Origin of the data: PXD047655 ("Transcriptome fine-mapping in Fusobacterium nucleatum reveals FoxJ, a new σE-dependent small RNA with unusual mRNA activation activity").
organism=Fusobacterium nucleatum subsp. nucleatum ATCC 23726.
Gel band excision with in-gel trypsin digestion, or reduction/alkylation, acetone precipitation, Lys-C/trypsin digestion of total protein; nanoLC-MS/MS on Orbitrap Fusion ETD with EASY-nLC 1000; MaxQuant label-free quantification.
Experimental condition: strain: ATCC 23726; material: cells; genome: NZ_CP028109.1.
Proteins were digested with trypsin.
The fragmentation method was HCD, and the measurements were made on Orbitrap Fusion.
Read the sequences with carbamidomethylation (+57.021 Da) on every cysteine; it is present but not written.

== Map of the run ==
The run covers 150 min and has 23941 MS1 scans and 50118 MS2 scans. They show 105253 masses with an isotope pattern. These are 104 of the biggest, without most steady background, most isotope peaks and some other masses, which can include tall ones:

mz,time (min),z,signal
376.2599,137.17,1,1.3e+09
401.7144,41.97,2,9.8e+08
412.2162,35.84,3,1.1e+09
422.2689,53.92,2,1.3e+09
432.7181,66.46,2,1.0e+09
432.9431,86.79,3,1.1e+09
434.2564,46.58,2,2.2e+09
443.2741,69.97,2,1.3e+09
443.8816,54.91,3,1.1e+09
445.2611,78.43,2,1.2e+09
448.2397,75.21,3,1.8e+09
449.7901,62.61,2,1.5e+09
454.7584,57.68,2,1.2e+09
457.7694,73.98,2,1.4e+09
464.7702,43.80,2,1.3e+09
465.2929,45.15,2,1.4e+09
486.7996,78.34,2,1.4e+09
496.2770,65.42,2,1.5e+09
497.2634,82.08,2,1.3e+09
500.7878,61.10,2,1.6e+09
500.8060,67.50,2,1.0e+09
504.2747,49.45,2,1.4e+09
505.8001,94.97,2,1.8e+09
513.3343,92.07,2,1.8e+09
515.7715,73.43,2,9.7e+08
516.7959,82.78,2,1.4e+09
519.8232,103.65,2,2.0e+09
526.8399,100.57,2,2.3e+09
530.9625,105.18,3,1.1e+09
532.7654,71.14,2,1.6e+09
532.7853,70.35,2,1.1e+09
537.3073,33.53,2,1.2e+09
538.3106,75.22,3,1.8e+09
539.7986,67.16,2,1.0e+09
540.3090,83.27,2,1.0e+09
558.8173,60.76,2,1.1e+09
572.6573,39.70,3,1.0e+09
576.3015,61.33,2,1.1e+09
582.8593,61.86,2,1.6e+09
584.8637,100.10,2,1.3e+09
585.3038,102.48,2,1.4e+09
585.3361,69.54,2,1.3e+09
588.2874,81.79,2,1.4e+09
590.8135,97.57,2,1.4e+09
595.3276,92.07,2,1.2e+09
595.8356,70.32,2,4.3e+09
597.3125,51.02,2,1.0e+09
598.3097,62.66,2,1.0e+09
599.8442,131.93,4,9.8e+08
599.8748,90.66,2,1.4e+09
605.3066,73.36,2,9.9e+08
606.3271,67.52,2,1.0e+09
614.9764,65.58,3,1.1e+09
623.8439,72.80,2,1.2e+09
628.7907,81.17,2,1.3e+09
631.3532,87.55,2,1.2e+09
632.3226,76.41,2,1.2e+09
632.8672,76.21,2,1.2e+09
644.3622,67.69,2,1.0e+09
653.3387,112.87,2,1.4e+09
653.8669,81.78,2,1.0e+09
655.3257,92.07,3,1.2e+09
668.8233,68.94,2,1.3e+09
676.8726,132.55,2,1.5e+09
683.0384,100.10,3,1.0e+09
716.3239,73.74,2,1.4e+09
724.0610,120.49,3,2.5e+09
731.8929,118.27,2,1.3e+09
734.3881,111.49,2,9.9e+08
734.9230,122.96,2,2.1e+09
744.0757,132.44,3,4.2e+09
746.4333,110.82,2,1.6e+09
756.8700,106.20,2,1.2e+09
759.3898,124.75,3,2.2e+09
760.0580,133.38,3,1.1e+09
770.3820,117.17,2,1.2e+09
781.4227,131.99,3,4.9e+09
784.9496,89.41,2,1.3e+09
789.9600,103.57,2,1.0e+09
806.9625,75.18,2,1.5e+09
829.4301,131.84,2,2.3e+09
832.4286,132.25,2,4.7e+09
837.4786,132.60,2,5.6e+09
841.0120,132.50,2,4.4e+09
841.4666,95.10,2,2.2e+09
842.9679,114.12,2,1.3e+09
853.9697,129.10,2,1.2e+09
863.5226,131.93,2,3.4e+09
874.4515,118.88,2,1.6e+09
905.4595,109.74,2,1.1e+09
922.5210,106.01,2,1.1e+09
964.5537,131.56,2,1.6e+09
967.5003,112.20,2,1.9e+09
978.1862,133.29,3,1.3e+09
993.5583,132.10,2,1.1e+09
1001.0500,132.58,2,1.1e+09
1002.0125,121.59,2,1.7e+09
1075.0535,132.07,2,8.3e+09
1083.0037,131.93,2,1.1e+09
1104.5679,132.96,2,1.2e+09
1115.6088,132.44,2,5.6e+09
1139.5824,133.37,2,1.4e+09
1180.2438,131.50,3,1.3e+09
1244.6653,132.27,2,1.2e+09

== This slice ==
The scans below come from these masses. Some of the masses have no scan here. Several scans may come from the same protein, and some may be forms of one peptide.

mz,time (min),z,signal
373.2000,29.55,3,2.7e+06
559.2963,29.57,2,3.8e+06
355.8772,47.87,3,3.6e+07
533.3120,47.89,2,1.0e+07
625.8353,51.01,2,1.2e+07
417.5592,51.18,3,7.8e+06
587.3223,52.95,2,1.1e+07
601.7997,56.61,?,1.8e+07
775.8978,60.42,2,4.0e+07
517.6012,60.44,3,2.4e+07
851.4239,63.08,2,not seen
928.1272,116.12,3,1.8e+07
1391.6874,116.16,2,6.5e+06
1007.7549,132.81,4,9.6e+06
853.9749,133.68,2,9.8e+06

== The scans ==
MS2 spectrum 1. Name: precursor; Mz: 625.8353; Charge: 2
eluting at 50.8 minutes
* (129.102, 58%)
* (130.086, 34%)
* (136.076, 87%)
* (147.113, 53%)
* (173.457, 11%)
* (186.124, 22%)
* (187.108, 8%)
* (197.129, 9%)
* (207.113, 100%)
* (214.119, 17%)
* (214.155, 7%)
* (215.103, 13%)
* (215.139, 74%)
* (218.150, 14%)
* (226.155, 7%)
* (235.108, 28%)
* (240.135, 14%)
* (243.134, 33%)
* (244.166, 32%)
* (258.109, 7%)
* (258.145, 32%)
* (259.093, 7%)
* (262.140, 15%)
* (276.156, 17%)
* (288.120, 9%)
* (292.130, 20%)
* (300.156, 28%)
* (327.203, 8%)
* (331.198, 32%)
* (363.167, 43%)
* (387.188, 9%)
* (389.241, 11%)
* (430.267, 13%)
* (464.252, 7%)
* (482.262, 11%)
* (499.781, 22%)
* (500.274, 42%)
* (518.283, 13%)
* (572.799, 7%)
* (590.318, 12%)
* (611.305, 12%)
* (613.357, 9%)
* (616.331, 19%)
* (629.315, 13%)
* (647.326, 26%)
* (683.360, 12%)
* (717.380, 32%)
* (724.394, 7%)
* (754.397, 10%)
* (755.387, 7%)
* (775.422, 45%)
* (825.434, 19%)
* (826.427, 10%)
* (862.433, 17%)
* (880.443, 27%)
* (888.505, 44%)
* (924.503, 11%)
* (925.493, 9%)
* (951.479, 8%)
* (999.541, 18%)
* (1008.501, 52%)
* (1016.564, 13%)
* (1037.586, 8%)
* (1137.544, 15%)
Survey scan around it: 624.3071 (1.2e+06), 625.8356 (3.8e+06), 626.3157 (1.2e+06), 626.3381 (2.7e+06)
Fragment annotation:
147.113  y(1)
276.156  y(2)
389.241  y(3)
518.283  y(4)
647.326  y(5)
775.422  y(6)
888.505  y(7)
1016.564  y(8)
590.318  y(9)^2
235.108  b(2)
363.167  b(3)
862.433  b(7)
129.102  y(1)-H2O
130.086  y(1)-NH3
258.145  y(2)-H2O
500.274  y(4)-H2O
629.315  y(5)-H2O
999.541  y(8)-NH3
499.781  y(8)-H2O^2
207.113  a(2)
259.093  internal-EE
292.130  internal-YQ
387.188  internal-KEE
136.076  immonium Y
Possible peptides:
  AYQIKEEIEK - 0.99
Probably mixed in: IEGAYTGEVSPK (2+, m/z 625.82): b(2) 243.134, y(2) 244.166, b(3) 300.156, y(3) 331.198, y(4) 430.267, y(6) 616.331, y(7) 717.380, y(8) 880.443, y(9) 951.479, y(10) 1008.501, y(11) 1137.544

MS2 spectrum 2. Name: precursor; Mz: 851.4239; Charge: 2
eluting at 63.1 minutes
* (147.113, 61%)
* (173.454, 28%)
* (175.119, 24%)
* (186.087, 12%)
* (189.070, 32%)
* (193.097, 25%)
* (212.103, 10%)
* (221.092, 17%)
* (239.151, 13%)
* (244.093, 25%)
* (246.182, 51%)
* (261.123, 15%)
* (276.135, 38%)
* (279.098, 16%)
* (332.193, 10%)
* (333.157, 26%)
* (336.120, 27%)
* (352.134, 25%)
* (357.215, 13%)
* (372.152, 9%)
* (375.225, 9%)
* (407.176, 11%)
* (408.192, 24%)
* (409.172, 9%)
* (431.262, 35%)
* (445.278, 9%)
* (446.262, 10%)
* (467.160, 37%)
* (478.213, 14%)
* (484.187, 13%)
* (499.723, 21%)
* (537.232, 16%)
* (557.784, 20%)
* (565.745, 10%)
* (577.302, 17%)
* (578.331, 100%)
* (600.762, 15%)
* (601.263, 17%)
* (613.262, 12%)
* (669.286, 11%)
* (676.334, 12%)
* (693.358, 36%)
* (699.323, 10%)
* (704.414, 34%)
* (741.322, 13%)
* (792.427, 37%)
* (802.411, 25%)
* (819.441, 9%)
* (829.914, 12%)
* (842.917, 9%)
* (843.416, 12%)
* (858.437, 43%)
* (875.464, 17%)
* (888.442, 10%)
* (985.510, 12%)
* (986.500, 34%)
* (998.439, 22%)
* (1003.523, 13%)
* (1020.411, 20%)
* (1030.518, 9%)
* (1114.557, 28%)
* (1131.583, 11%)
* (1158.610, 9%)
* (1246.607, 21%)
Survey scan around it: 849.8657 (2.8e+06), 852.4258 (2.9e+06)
Fragment annotation:
175.119  y(1)
704.414  y(6)
819.441  y(7)
998.439  b(8)
499.723  b(8)^2
600.762  b(10)^2
802.411  y(7)-NH3
239.151  b(2)-NH3
842.917  prec-NH3^2
601.263  b(10)^2 M+1
843.416  prec-NH3^2 M+1
Possible peptides:
  VREEMTHDMAITIR - 0.90

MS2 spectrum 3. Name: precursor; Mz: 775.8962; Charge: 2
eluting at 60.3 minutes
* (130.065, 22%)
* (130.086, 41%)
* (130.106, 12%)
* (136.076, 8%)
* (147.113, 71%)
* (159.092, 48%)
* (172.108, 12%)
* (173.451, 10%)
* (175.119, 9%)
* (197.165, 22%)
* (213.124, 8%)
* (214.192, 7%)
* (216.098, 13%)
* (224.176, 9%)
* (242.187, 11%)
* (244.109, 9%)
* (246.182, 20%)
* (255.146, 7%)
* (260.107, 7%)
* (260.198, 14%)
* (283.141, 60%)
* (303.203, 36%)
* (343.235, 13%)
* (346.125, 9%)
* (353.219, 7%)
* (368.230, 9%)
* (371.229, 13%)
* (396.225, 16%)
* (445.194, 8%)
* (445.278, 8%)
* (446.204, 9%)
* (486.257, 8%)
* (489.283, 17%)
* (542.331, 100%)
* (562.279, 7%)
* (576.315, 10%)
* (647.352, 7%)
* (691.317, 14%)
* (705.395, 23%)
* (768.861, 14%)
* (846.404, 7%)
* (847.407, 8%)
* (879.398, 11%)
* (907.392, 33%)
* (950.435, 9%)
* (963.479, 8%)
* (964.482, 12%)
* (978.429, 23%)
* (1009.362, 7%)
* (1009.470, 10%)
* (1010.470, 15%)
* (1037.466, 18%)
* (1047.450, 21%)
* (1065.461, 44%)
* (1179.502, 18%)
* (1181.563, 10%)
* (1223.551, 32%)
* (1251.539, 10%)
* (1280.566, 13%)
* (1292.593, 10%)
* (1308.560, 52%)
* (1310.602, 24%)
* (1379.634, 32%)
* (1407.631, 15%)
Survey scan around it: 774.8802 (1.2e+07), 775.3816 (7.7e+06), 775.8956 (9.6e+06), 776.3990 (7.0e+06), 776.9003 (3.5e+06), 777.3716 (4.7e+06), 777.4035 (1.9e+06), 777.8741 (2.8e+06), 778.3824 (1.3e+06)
Fragment annotation:
147.113  y(1)
260.198  y(2)
445.278  y(4)
542.331  y(5)
705.395  y(6)
242.187  b(2)
371.229  b(3)
486.257  b(4)
846.404  b(7)
1009.470  b(8)
130.086  y(1)-NH3
1292.593  y(11)-NH3
224.176  b(2)-H2O
353.219  b(3)-H2O
214.192  a(2)
343.235  a(3)
283.141  internal-PGQ
346.125  internal-EDT
396.225  internal-PGQI
446.204  internal-QYPG
136.076  immonium Y
847.407  b(7) M+1
Possible peptides:
  KIEDTMQYPGQIK - 0.99

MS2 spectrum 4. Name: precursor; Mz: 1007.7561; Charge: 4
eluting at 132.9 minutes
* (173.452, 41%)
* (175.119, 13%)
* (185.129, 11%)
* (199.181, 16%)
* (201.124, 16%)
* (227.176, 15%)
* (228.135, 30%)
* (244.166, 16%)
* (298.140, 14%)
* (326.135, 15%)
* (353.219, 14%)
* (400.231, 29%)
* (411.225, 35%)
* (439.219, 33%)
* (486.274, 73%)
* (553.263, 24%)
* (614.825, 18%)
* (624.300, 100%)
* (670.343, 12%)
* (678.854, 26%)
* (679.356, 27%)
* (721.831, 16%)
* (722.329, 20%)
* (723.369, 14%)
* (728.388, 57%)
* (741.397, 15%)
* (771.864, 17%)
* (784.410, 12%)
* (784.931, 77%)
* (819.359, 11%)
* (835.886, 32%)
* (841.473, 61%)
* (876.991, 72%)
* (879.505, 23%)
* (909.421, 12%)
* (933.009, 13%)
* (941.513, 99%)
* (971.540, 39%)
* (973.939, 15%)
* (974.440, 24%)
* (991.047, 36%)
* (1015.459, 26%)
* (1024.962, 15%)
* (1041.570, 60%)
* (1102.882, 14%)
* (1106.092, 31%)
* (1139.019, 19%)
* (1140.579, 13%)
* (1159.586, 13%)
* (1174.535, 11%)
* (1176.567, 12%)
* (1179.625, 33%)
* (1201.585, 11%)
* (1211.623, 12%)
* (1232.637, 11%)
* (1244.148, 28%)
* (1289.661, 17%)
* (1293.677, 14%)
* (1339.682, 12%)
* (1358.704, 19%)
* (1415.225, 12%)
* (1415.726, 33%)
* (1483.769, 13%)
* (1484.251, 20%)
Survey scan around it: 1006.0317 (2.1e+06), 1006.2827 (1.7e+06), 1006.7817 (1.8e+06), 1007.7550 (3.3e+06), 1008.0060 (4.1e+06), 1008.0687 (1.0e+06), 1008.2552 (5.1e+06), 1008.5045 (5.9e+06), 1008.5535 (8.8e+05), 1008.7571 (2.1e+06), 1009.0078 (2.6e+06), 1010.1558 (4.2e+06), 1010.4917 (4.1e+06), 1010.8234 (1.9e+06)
Fragment annotation:
175.119  y(1)
400.231  y(4)
971.540  y(10)
486.274  y(10)^2
614.825  y(13)^2
678.854  y(14)^2
728.388  y(15)^2
784.931  y(16)^2
841.473  y(17)^2
876.991  y(18)^2
941.513  y(19)^2
991.047  y(20)^2
1041.570  y(21)^2
1106.092  y(22)^2
1179.625  y(23)^2
1244.148  y(24)^2
1293.677  y(25)^2
1415.225  y(27)^2
326.135  b(3)
439.219  b(4)
553.263  b(5)
624.300  b(6)
723.369  b(7)
721.831  b(13)^2
835.886  b(15)^2
909.421  b(16)^2
973.939  b(17)^2
784.410  y(8)-NH3
1140.579  y(12)-NH3
1211.623  y(13)-NH3
1339.682  y(14)-NH3
670.343  y(14)-NH3^2
1015.459  b(18)-H2O^2
298.140  a(3)
411.225  a(4)
185.129  internal-AI
199.181  internal-IL-CO
201.124  internal-TV
227.176  internal-IL
228.135  internal-IN
679.356  y(14)^2 M+1
722.329  b(13)^2 M+1
974.440  b(17)^2 M+1
1415.726  y(27)^2 M+1
Possible peptides:
  (pyro)-QDVINAVMAHHNEVEFETVEAILVQAADAVSASRPGAR - 0.99

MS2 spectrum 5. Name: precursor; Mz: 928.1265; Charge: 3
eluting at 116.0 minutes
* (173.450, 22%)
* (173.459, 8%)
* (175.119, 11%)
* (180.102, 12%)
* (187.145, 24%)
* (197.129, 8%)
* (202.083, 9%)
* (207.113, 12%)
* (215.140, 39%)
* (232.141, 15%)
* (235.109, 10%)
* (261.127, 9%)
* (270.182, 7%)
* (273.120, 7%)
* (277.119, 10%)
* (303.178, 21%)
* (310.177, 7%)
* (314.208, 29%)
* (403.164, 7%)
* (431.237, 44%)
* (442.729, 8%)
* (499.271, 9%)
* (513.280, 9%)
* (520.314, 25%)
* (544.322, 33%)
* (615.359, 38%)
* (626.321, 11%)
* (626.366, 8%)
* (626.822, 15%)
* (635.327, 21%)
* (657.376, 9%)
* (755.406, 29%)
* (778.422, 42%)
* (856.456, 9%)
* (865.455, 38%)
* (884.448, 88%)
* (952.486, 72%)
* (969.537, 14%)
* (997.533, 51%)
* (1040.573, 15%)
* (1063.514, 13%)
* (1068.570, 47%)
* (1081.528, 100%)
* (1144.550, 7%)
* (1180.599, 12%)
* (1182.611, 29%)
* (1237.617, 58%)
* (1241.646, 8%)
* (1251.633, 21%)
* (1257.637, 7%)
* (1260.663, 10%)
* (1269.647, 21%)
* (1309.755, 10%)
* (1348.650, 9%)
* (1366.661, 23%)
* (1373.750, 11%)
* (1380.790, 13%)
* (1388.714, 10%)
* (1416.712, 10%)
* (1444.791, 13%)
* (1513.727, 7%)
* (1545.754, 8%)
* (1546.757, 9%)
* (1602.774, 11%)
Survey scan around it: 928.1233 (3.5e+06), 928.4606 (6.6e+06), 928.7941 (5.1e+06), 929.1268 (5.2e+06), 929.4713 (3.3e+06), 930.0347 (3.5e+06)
Fragment annotation:
175.119  y(1)
232.141  y(2)
303.178  y(3)
431.237  y(4)
544.322  y(5)
615.359  y(6)
778.422  y(7)
865.455  y(8)
952.486  y(9)
1081.528  y(10)
1180.599  y(11)
1237.617  y(12)
1366.661  y(13)
1513.727  y(14)
513.280  b(4)
626.366  b(5)
755.406  b(6)
884.448  b(7)
442.729  b(7)^2
997.533  b(8)
499.271  b(8)^2
1068.570  b(9)
1182.611  b(10)
1269.647  b(11)
635.327  b(11)^2
1416.712  b(12)
1545.754  b(13)
1602.774  b(14)
1063.514  y(10)-H2O
1348.650  y(13)-H2O
1251.633  b(11)-H2O
626.321  b(11)-H2O^2
856.456  a(7)
969.537  a(8)
1040.573  a(9)
1241.646  a(11)
1388.714  a(12)
202.083  internal-NS
207.113  internal-SF-CO
235.109  internal-SF
273.120  internal-ANS
277.119  internal-FE
626.822  b(11)-H2O^2 M+1
1546.757  b(13) M+1
Possible peptides:
  RLENLEEIANSFEGVESSYAIQAGR - 0.99

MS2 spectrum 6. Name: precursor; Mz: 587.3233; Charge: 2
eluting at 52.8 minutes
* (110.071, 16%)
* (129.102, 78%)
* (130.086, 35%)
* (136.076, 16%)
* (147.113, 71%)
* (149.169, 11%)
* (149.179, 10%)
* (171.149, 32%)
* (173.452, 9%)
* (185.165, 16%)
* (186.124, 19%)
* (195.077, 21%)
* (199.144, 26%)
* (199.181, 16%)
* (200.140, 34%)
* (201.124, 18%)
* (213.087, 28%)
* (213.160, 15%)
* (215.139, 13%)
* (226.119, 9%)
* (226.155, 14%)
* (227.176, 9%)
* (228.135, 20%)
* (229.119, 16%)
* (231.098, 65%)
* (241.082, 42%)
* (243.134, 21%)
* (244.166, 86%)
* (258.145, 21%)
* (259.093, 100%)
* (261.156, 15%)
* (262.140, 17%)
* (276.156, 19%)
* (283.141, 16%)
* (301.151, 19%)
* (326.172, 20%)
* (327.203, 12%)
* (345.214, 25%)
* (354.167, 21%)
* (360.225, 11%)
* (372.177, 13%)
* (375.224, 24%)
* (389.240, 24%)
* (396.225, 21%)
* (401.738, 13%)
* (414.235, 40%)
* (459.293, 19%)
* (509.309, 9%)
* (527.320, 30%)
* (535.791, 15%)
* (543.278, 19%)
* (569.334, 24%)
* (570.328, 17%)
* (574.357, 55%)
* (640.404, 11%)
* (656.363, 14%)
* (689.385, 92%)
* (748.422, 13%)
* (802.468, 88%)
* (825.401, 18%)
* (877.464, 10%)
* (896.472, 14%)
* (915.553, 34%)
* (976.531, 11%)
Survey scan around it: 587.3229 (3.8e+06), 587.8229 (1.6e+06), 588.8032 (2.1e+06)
Fragment annotation:
147.113  y(1)
276.156  y(2)
389.240  y(3)
574.357  y(5)
689.385  y(6)
802.468  y(7)
401.738  y(7)^2
915.553  y(8)
259.093  b(2)
372.177  b(3)
129.102  y(1)-H2O
130.086  y(1)-NH3
258.145  y(2)-H2O
241.082  b(2)-H2O
354.167  b(3)-H2O
231.098  a(2)
186.124  internal-GK
199.181  internal-IL-CO
201.124  internal-LD-CO
215.139  internal-EI-CO
227.176  internal-IL
229.119  internal-LD
243.134  internal-EI
301.151  internal-DGK
414.235  internal-LDGK
Possible peptides:
  EEILDGKIEK - 0.99

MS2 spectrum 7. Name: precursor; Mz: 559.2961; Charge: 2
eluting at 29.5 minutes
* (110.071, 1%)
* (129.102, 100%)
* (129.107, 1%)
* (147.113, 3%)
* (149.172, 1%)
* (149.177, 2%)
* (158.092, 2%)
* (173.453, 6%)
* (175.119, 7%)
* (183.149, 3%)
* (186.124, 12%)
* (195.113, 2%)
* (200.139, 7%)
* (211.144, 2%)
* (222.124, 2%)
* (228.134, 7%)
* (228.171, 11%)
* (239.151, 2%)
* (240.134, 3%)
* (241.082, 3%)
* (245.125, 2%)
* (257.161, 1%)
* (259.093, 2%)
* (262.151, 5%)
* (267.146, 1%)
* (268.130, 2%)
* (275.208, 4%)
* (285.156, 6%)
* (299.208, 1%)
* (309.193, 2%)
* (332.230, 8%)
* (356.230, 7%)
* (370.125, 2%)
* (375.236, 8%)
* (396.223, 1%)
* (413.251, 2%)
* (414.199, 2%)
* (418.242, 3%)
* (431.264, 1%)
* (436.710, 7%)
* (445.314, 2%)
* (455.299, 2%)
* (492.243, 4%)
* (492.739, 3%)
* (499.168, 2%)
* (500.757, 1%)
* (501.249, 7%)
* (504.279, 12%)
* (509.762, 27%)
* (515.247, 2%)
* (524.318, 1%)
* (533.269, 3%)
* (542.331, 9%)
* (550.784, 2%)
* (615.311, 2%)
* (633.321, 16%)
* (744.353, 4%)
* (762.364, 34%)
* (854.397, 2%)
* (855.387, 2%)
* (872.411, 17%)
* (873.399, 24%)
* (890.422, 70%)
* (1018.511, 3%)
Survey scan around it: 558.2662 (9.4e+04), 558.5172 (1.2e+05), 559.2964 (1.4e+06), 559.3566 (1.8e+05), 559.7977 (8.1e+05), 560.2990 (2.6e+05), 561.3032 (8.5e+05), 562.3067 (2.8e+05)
Fragment annotation:
175.119  y(1)
262.151  y(2)
375.236  y(3)
504.279  y(4)
633.321  y(5)
762.364  y(6)
890.422  y(7)
1018.511  y(8)
509.762  y(8)^2
228.171  b(2)
356.230  b(3)
158.092  y(1)-NH3
245.125  y(2)-NH3
615.311  y(5)-H2O
744.353  y(6)-H2O
872.411  y(7)-H2O
873.399  y(7)-NH3
436.710  y(7)-H2O^2
500.757  y(8)-H2O^2
501.249  y(8)-NH3^2
211.144  b(2)-NH3
550.784  prec-NH3^2
241.082  internal-EE-H2O
257.161  internal-KQ
259.093  internal-EE
515.247  internal-KQEE
Possible peptides:
  VKQEEELSR - 0.99

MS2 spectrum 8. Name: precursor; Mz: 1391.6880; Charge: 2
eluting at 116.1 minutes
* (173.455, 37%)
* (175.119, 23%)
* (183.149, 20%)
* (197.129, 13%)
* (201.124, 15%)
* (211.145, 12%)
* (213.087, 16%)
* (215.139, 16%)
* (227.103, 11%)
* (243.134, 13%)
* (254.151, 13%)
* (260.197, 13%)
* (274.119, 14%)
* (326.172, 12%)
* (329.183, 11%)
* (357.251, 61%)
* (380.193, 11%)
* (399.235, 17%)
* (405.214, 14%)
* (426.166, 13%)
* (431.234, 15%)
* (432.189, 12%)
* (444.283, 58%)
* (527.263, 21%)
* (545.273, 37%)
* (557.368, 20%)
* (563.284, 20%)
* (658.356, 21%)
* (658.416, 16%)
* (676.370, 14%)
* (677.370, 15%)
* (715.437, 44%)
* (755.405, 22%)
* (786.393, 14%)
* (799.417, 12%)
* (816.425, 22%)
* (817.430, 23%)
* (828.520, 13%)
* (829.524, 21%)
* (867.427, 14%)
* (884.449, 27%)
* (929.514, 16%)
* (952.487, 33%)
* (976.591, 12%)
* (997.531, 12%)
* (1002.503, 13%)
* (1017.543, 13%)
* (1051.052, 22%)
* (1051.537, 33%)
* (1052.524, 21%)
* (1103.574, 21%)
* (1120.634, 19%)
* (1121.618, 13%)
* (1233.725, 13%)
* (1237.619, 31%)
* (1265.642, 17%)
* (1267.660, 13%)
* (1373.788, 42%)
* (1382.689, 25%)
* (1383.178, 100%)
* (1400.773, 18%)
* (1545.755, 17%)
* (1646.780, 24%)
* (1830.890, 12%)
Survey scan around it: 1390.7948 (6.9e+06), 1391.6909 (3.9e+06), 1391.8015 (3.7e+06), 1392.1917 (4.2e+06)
Same neutral mass as scan 5, at another charge and at about the same time. Shared peaks include that scan's b(6), b(7), b(8), b(13), y(1), y(4), y(9) and y(12).
Fragment annotation:
175.119  y(1)
431.234  y(4)
952.487  y(9)
1237.619  y(12)
399.235  b(3)
755.405  b(6)
884.449  b(7)
997.531  b(8)
1545.755  b(13)
1830.890  b(16)
867.427  b(7)-NH3
1051.537  b(9)-NH3
1382.689  prec-H2O^2
1383.178  prec-NH3^2
Possible peptides:
  RLENLEEIANSFEGVESSYAIQAGR - 0.90

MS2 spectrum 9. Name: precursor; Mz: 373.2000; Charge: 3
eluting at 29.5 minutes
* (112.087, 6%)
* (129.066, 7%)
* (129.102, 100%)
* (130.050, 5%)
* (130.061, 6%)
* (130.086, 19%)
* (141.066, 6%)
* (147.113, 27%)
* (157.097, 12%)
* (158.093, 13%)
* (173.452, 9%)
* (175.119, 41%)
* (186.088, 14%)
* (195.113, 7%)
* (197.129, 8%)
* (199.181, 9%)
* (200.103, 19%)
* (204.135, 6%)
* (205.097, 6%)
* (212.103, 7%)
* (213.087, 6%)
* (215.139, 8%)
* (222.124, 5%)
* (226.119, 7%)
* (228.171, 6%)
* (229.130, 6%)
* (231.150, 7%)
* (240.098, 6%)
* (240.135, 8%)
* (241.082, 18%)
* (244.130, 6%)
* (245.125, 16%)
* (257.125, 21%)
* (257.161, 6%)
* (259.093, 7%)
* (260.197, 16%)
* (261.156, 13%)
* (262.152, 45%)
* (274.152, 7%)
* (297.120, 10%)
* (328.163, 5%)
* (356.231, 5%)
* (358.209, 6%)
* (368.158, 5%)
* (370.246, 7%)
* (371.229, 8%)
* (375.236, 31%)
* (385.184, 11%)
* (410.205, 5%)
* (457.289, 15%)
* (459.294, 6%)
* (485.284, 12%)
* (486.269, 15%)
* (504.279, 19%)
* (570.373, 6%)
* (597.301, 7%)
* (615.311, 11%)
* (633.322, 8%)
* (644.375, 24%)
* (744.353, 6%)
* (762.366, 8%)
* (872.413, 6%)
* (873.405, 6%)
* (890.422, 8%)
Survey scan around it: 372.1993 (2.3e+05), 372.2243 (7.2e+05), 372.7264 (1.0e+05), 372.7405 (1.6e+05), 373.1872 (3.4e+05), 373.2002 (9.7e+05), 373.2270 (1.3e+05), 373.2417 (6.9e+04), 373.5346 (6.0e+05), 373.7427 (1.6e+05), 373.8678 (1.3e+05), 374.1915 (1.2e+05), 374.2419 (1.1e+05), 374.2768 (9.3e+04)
The same neutral mass as scan 7, in a different charge state and at about the same time. The peaks in common include that scan's b(3), y(1), y(2), y(3), y(4), y(5), y(6) and y(7).
Fragment annotation:
175.119  y(1)
262.152  y(2)
375.236  y(3)
504.279  y(4)
633.322  y(5)
762.366  y(6)
890.422  y(7)
228.171  b(2)
356.231  b(3)
158.093  y(1)-NH3
245.125  y(2)-NH3
358.209  y(3)-NH3
486.269  y(4)-H2O
244.130  y(4)-NH3^2
615.311  y(5)-H2O
744.353  y(6)-H2O
872.413  y(7)-H2O
873.405  y(7)-NH3
112.087  immonium R-NH3
Possible peptides:
  VKQEEELSR - 0.99

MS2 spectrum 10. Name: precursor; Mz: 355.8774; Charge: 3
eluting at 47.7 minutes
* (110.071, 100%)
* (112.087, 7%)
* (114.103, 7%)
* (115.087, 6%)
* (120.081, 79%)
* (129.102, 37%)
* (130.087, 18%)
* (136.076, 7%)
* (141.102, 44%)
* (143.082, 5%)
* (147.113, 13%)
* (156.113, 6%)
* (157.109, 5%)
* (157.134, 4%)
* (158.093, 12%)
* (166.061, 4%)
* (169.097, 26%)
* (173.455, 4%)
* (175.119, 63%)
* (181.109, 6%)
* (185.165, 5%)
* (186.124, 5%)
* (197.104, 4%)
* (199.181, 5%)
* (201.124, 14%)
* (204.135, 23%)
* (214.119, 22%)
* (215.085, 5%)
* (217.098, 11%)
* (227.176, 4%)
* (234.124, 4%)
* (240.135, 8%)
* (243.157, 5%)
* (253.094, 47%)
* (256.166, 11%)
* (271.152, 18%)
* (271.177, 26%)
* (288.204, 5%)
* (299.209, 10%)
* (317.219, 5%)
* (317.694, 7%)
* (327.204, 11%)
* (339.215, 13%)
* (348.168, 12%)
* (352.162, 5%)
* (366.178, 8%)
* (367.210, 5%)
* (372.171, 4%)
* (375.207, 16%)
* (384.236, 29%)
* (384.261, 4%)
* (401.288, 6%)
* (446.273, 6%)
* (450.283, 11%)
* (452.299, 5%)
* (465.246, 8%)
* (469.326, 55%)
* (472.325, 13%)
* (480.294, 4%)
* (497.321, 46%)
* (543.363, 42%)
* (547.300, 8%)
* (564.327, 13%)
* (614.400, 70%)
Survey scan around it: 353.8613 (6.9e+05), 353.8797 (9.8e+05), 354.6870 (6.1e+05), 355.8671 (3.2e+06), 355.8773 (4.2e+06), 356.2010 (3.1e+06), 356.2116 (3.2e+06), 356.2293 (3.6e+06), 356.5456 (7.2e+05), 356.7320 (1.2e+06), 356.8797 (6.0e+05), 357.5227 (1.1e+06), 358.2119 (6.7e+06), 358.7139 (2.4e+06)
Fragment annotation:
147.113  y(1)
204.135  y(2)
317.219  y(3)
271.152  b(3)
384.236  b(4)
497.321  b(5)
317.694  b(6)^2
375.207  b(7)^2
129.102  y(1)-H2O
130.087  y(1)-NH3
186.124  y(2)-H2O
299.209  y(3)-H2O
197.104  b(2)-NH3
367.210  b(4)-NH3
480.294  b(5)-NH3
243.157  a(3)
469.326  a(5)
366.178  internal-LHD
110.071  immonium H
112.087  immonium R-NH3
Possible peptides:
  RGGLLHDIGK - 0.99

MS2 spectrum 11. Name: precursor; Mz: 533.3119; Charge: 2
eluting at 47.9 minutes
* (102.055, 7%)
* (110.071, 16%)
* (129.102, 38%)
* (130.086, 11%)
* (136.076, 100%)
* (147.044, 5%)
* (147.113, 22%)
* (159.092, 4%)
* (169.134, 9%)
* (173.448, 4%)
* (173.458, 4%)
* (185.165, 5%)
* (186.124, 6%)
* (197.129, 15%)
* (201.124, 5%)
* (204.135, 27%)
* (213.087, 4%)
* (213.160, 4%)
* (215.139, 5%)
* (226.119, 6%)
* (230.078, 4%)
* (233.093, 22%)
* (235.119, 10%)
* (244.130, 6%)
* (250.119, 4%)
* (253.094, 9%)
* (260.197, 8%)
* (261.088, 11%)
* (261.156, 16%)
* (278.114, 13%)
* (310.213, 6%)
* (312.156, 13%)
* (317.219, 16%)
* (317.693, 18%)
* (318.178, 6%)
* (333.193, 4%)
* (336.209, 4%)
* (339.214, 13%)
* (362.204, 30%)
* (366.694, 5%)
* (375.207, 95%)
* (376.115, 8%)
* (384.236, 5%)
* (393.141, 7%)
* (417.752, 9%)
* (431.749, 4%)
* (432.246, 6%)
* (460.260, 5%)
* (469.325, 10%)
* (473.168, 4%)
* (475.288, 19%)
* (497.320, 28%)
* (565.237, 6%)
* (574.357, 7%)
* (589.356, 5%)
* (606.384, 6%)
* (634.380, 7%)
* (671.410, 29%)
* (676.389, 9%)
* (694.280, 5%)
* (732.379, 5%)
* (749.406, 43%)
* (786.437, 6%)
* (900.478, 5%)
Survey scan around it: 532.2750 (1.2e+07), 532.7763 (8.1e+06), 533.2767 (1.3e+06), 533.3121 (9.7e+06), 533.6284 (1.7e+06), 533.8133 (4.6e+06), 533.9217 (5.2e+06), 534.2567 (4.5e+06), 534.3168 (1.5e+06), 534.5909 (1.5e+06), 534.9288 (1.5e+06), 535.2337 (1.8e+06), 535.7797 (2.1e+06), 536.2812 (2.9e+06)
The same neutral mass as scan 10, at another charge and at about the same time. Shared peaks include that scan's b(4), b(5), b(6)^2, b(7)^2, y(1), y(2) and y(3).
Fragment annotation:
147.113  y(1)
204.135  y(2)
317.219  y(3)
432.246  y(4)
384.236  b(4)
497.320  b(5)
634.380  b(6)
317.693  b(6)^2
749.406  b(7)
375.207  b(7)^2
431.749  b(8)^2
460.260  b(9)^2
129.102  y(1)-H2O
130.086  y(1)-NH3
186.124  y(2)-H2O
732.379  b(7)-NH3
366.694  b(7)-NH3^2
469.325  a(5)
606.384  a(6)
110.071  immonium H
Possible peptides:
  RGGLLHDIGK - 0.99
Probably mixed in: YNDPVITNK (2+, m/z 532.27): y(2) 261.156, b(2) 278.114, y(3) 362.204, b(3) 393.141, y(4) 475.288, y(5) 574.357, y(6) 671.410, y(7) 786.437, y(8) 900.478

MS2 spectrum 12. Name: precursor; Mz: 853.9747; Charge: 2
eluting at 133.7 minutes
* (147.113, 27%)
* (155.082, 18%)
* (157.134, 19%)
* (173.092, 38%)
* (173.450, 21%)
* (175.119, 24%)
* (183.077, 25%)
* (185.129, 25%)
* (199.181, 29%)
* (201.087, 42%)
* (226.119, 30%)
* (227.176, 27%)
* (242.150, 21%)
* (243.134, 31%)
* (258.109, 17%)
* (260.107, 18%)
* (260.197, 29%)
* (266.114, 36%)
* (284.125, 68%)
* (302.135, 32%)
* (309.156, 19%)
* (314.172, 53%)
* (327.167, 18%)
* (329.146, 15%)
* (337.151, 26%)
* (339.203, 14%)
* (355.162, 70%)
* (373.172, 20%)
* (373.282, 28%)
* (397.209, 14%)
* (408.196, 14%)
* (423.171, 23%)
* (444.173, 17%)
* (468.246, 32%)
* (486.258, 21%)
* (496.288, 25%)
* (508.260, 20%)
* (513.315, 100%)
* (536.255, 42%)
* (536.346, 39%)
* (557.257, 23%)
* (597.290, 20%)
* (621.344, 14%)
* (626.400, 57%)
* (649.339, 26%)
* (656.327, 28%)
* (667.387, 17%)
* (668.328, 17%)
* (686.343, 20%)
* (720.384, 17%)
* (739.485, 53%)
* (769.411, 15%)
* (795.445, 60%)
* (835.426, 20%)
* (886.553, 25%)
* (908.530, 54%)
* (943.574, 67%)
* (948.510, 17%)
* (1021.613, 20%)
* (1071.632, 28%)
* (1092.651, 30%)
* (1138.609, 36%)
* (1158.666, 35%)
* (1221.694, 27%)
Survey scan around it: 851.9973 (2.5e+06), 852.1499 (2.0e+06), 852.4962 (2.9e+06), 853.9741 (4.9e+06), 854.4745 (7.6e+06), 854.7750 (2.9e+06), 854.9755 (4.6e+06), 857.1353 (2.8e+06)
Fragment annotation:
147.113  y(1)
260.197  y(2)
373.282  y(3)
536.346  y(4)
667.387  y(5)
795.445  y(7)
908.530  y(8)
1021.613  y(9)
1092.651  y(10)
1221.694  y(11)
201.087  b(2)
302.135  b(3)
373.172  b(4)
486.258  b(5)
686.343  b(7)
183.077  b(2)-H2O
284.125  b(3)-H2O
355.162  b(4)-H2O
468.246  b(5)-H2O
597.290  b(6)-H2O
668.328  b(7)-H2O
173.092  a(2)
242.150  internal-IGA
260.107  internal-GAM
314.172  internal-ALE
408.196  internal-MYL
423.171  internal-GAMY
Possible peptides:
  EATALEAIIGAMYLLK - 0.99
Probably mixed in: AGEADLVIAGGTESMSGAGFILPGAIR (3+, m/z 854.11): y(1) 175.119, b(3) 258.109, b(4) 329.146, b(5) 444.173, y(5) 513.315, b(6) 557.257, y(6) 626.400, b(7) 656.327, y(7) 739.485, b(8) 769.411, y(8) 886.553, y(9) 943.574, y(11) 1071.632, y(12) 1158.666

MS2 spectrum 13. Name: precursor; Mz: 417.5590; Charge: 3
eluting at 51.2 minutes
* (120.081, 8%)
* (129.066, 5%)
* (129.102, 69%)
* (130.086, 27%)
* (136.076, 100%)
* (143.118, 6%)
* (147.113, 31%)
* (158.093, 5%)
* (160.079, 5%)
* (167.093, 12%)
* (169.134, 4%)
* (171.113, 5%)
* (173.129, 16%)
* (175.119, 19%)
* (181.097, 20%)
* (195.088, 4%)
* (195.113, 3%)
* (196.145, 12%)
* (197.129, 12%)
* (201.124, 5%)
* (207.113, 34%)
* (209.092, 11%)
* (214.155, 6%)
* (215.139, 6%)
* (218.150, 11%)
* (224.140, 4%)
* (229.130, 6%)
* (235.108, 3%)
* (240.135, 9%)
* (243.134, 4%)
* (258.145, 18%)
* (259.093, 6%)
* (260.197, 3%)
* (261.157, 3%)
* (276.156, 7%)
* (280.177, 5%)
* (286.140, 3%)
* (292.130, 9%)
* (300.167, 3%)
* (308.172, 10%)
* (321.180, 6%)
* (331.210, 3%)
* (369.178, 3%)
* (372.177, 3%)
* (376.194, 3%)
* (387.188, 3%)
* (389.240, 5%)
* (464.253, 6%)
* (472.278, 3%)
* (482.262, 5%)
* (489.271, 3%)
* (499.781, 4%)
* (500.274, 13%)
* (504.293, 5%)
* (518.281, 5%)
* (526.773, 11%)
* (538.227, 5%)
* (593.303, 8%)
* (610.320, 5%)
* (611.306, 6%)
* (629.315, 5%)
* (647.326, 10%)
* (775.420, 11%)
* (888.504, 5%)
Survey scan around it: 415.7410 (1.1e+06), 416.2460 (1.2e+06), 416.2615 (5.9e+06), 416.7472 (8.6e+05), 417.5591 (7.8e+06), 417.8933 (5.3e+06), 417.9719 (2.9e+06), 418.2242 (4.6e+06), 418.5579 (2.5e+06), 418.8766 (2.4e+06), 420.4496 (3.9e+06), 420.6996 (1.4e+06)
Same neutral mass as scan 1, in a different charge state and at about the same time. Recurring here: that scan's b(2), y(1), y(2), y(3), y(4), y(5), y(6) and y(7).
Fragment annotation:
147.113  y(1)
276.156  y(2)
389.240  y(3)
518.281  y(4)
647.326  y(5)
775.420  y(6)
888.504  y(7)
235.108  b(2)
129.102  y(1)-H2O
130.086  y(1)-NH3
258.145  y(2)-H2O
500.274  y(4)-H2O
629.315  y(5)-H2O
499.781  y(8)-H2O^2
207.113  a(2)
215.139  internal-EI-CO
243.134  internal-EI
259.093  internal-EE
292.130  internal-YQ
369.178  internal-KEE-H2O
372.177  internal-EEI
387.188  internal-KEE
136.076  immonium Y
Possible peptides:
  AYQIKEEIEK - 0.99

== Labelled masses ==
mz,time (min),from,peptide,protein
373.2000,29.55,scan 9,VKQEEELSR,rny
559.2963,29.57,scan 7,VKQEEELSR,rny
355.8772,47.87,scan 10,RGGLLHDIGK,rny
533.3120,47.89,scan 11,RGGLLHDIGK,rny
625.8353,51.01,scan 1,AYQIKEEIEK,rny
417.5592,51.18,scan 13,AYQIKEEIEK,rny
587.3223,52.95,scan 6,EEILDGKIEK,rny
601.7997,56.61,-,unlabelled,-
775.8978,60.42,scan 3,KIEDTMQYPGQIK,rny
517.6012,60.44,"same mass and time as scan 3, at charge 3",KIEDTMQYPGQIK,rny
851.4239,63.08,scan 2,VREEMTHDMAITIR,rny
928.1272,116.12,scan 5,RLENLEEIANSFEGVESSYAIQAGR,rny
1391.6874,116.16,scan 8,RLENLEEIANSFEGVESSYAIQAGR,rny
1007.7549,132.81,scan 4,(pyro)-QDVINAVMAHHNEVEFETVEAILVQAADAVSASRPGAR,rny
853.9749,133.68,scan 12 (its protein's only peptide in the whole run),EATALEAIIGAMYLLK,mrnCL (rests on one peptide)

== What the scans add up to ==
- Scans 1, 2, 3, 4, 5, 6, 7, 8, 9, 10, 11 and 13: 8 peptides of Ribonuclease Y (rny, Q8RHT2). These scans cover residues 61-70, 90-99, 126-134, 151-164, 351-360, 385-422, 432-456 and 482-494 of its 508 residues.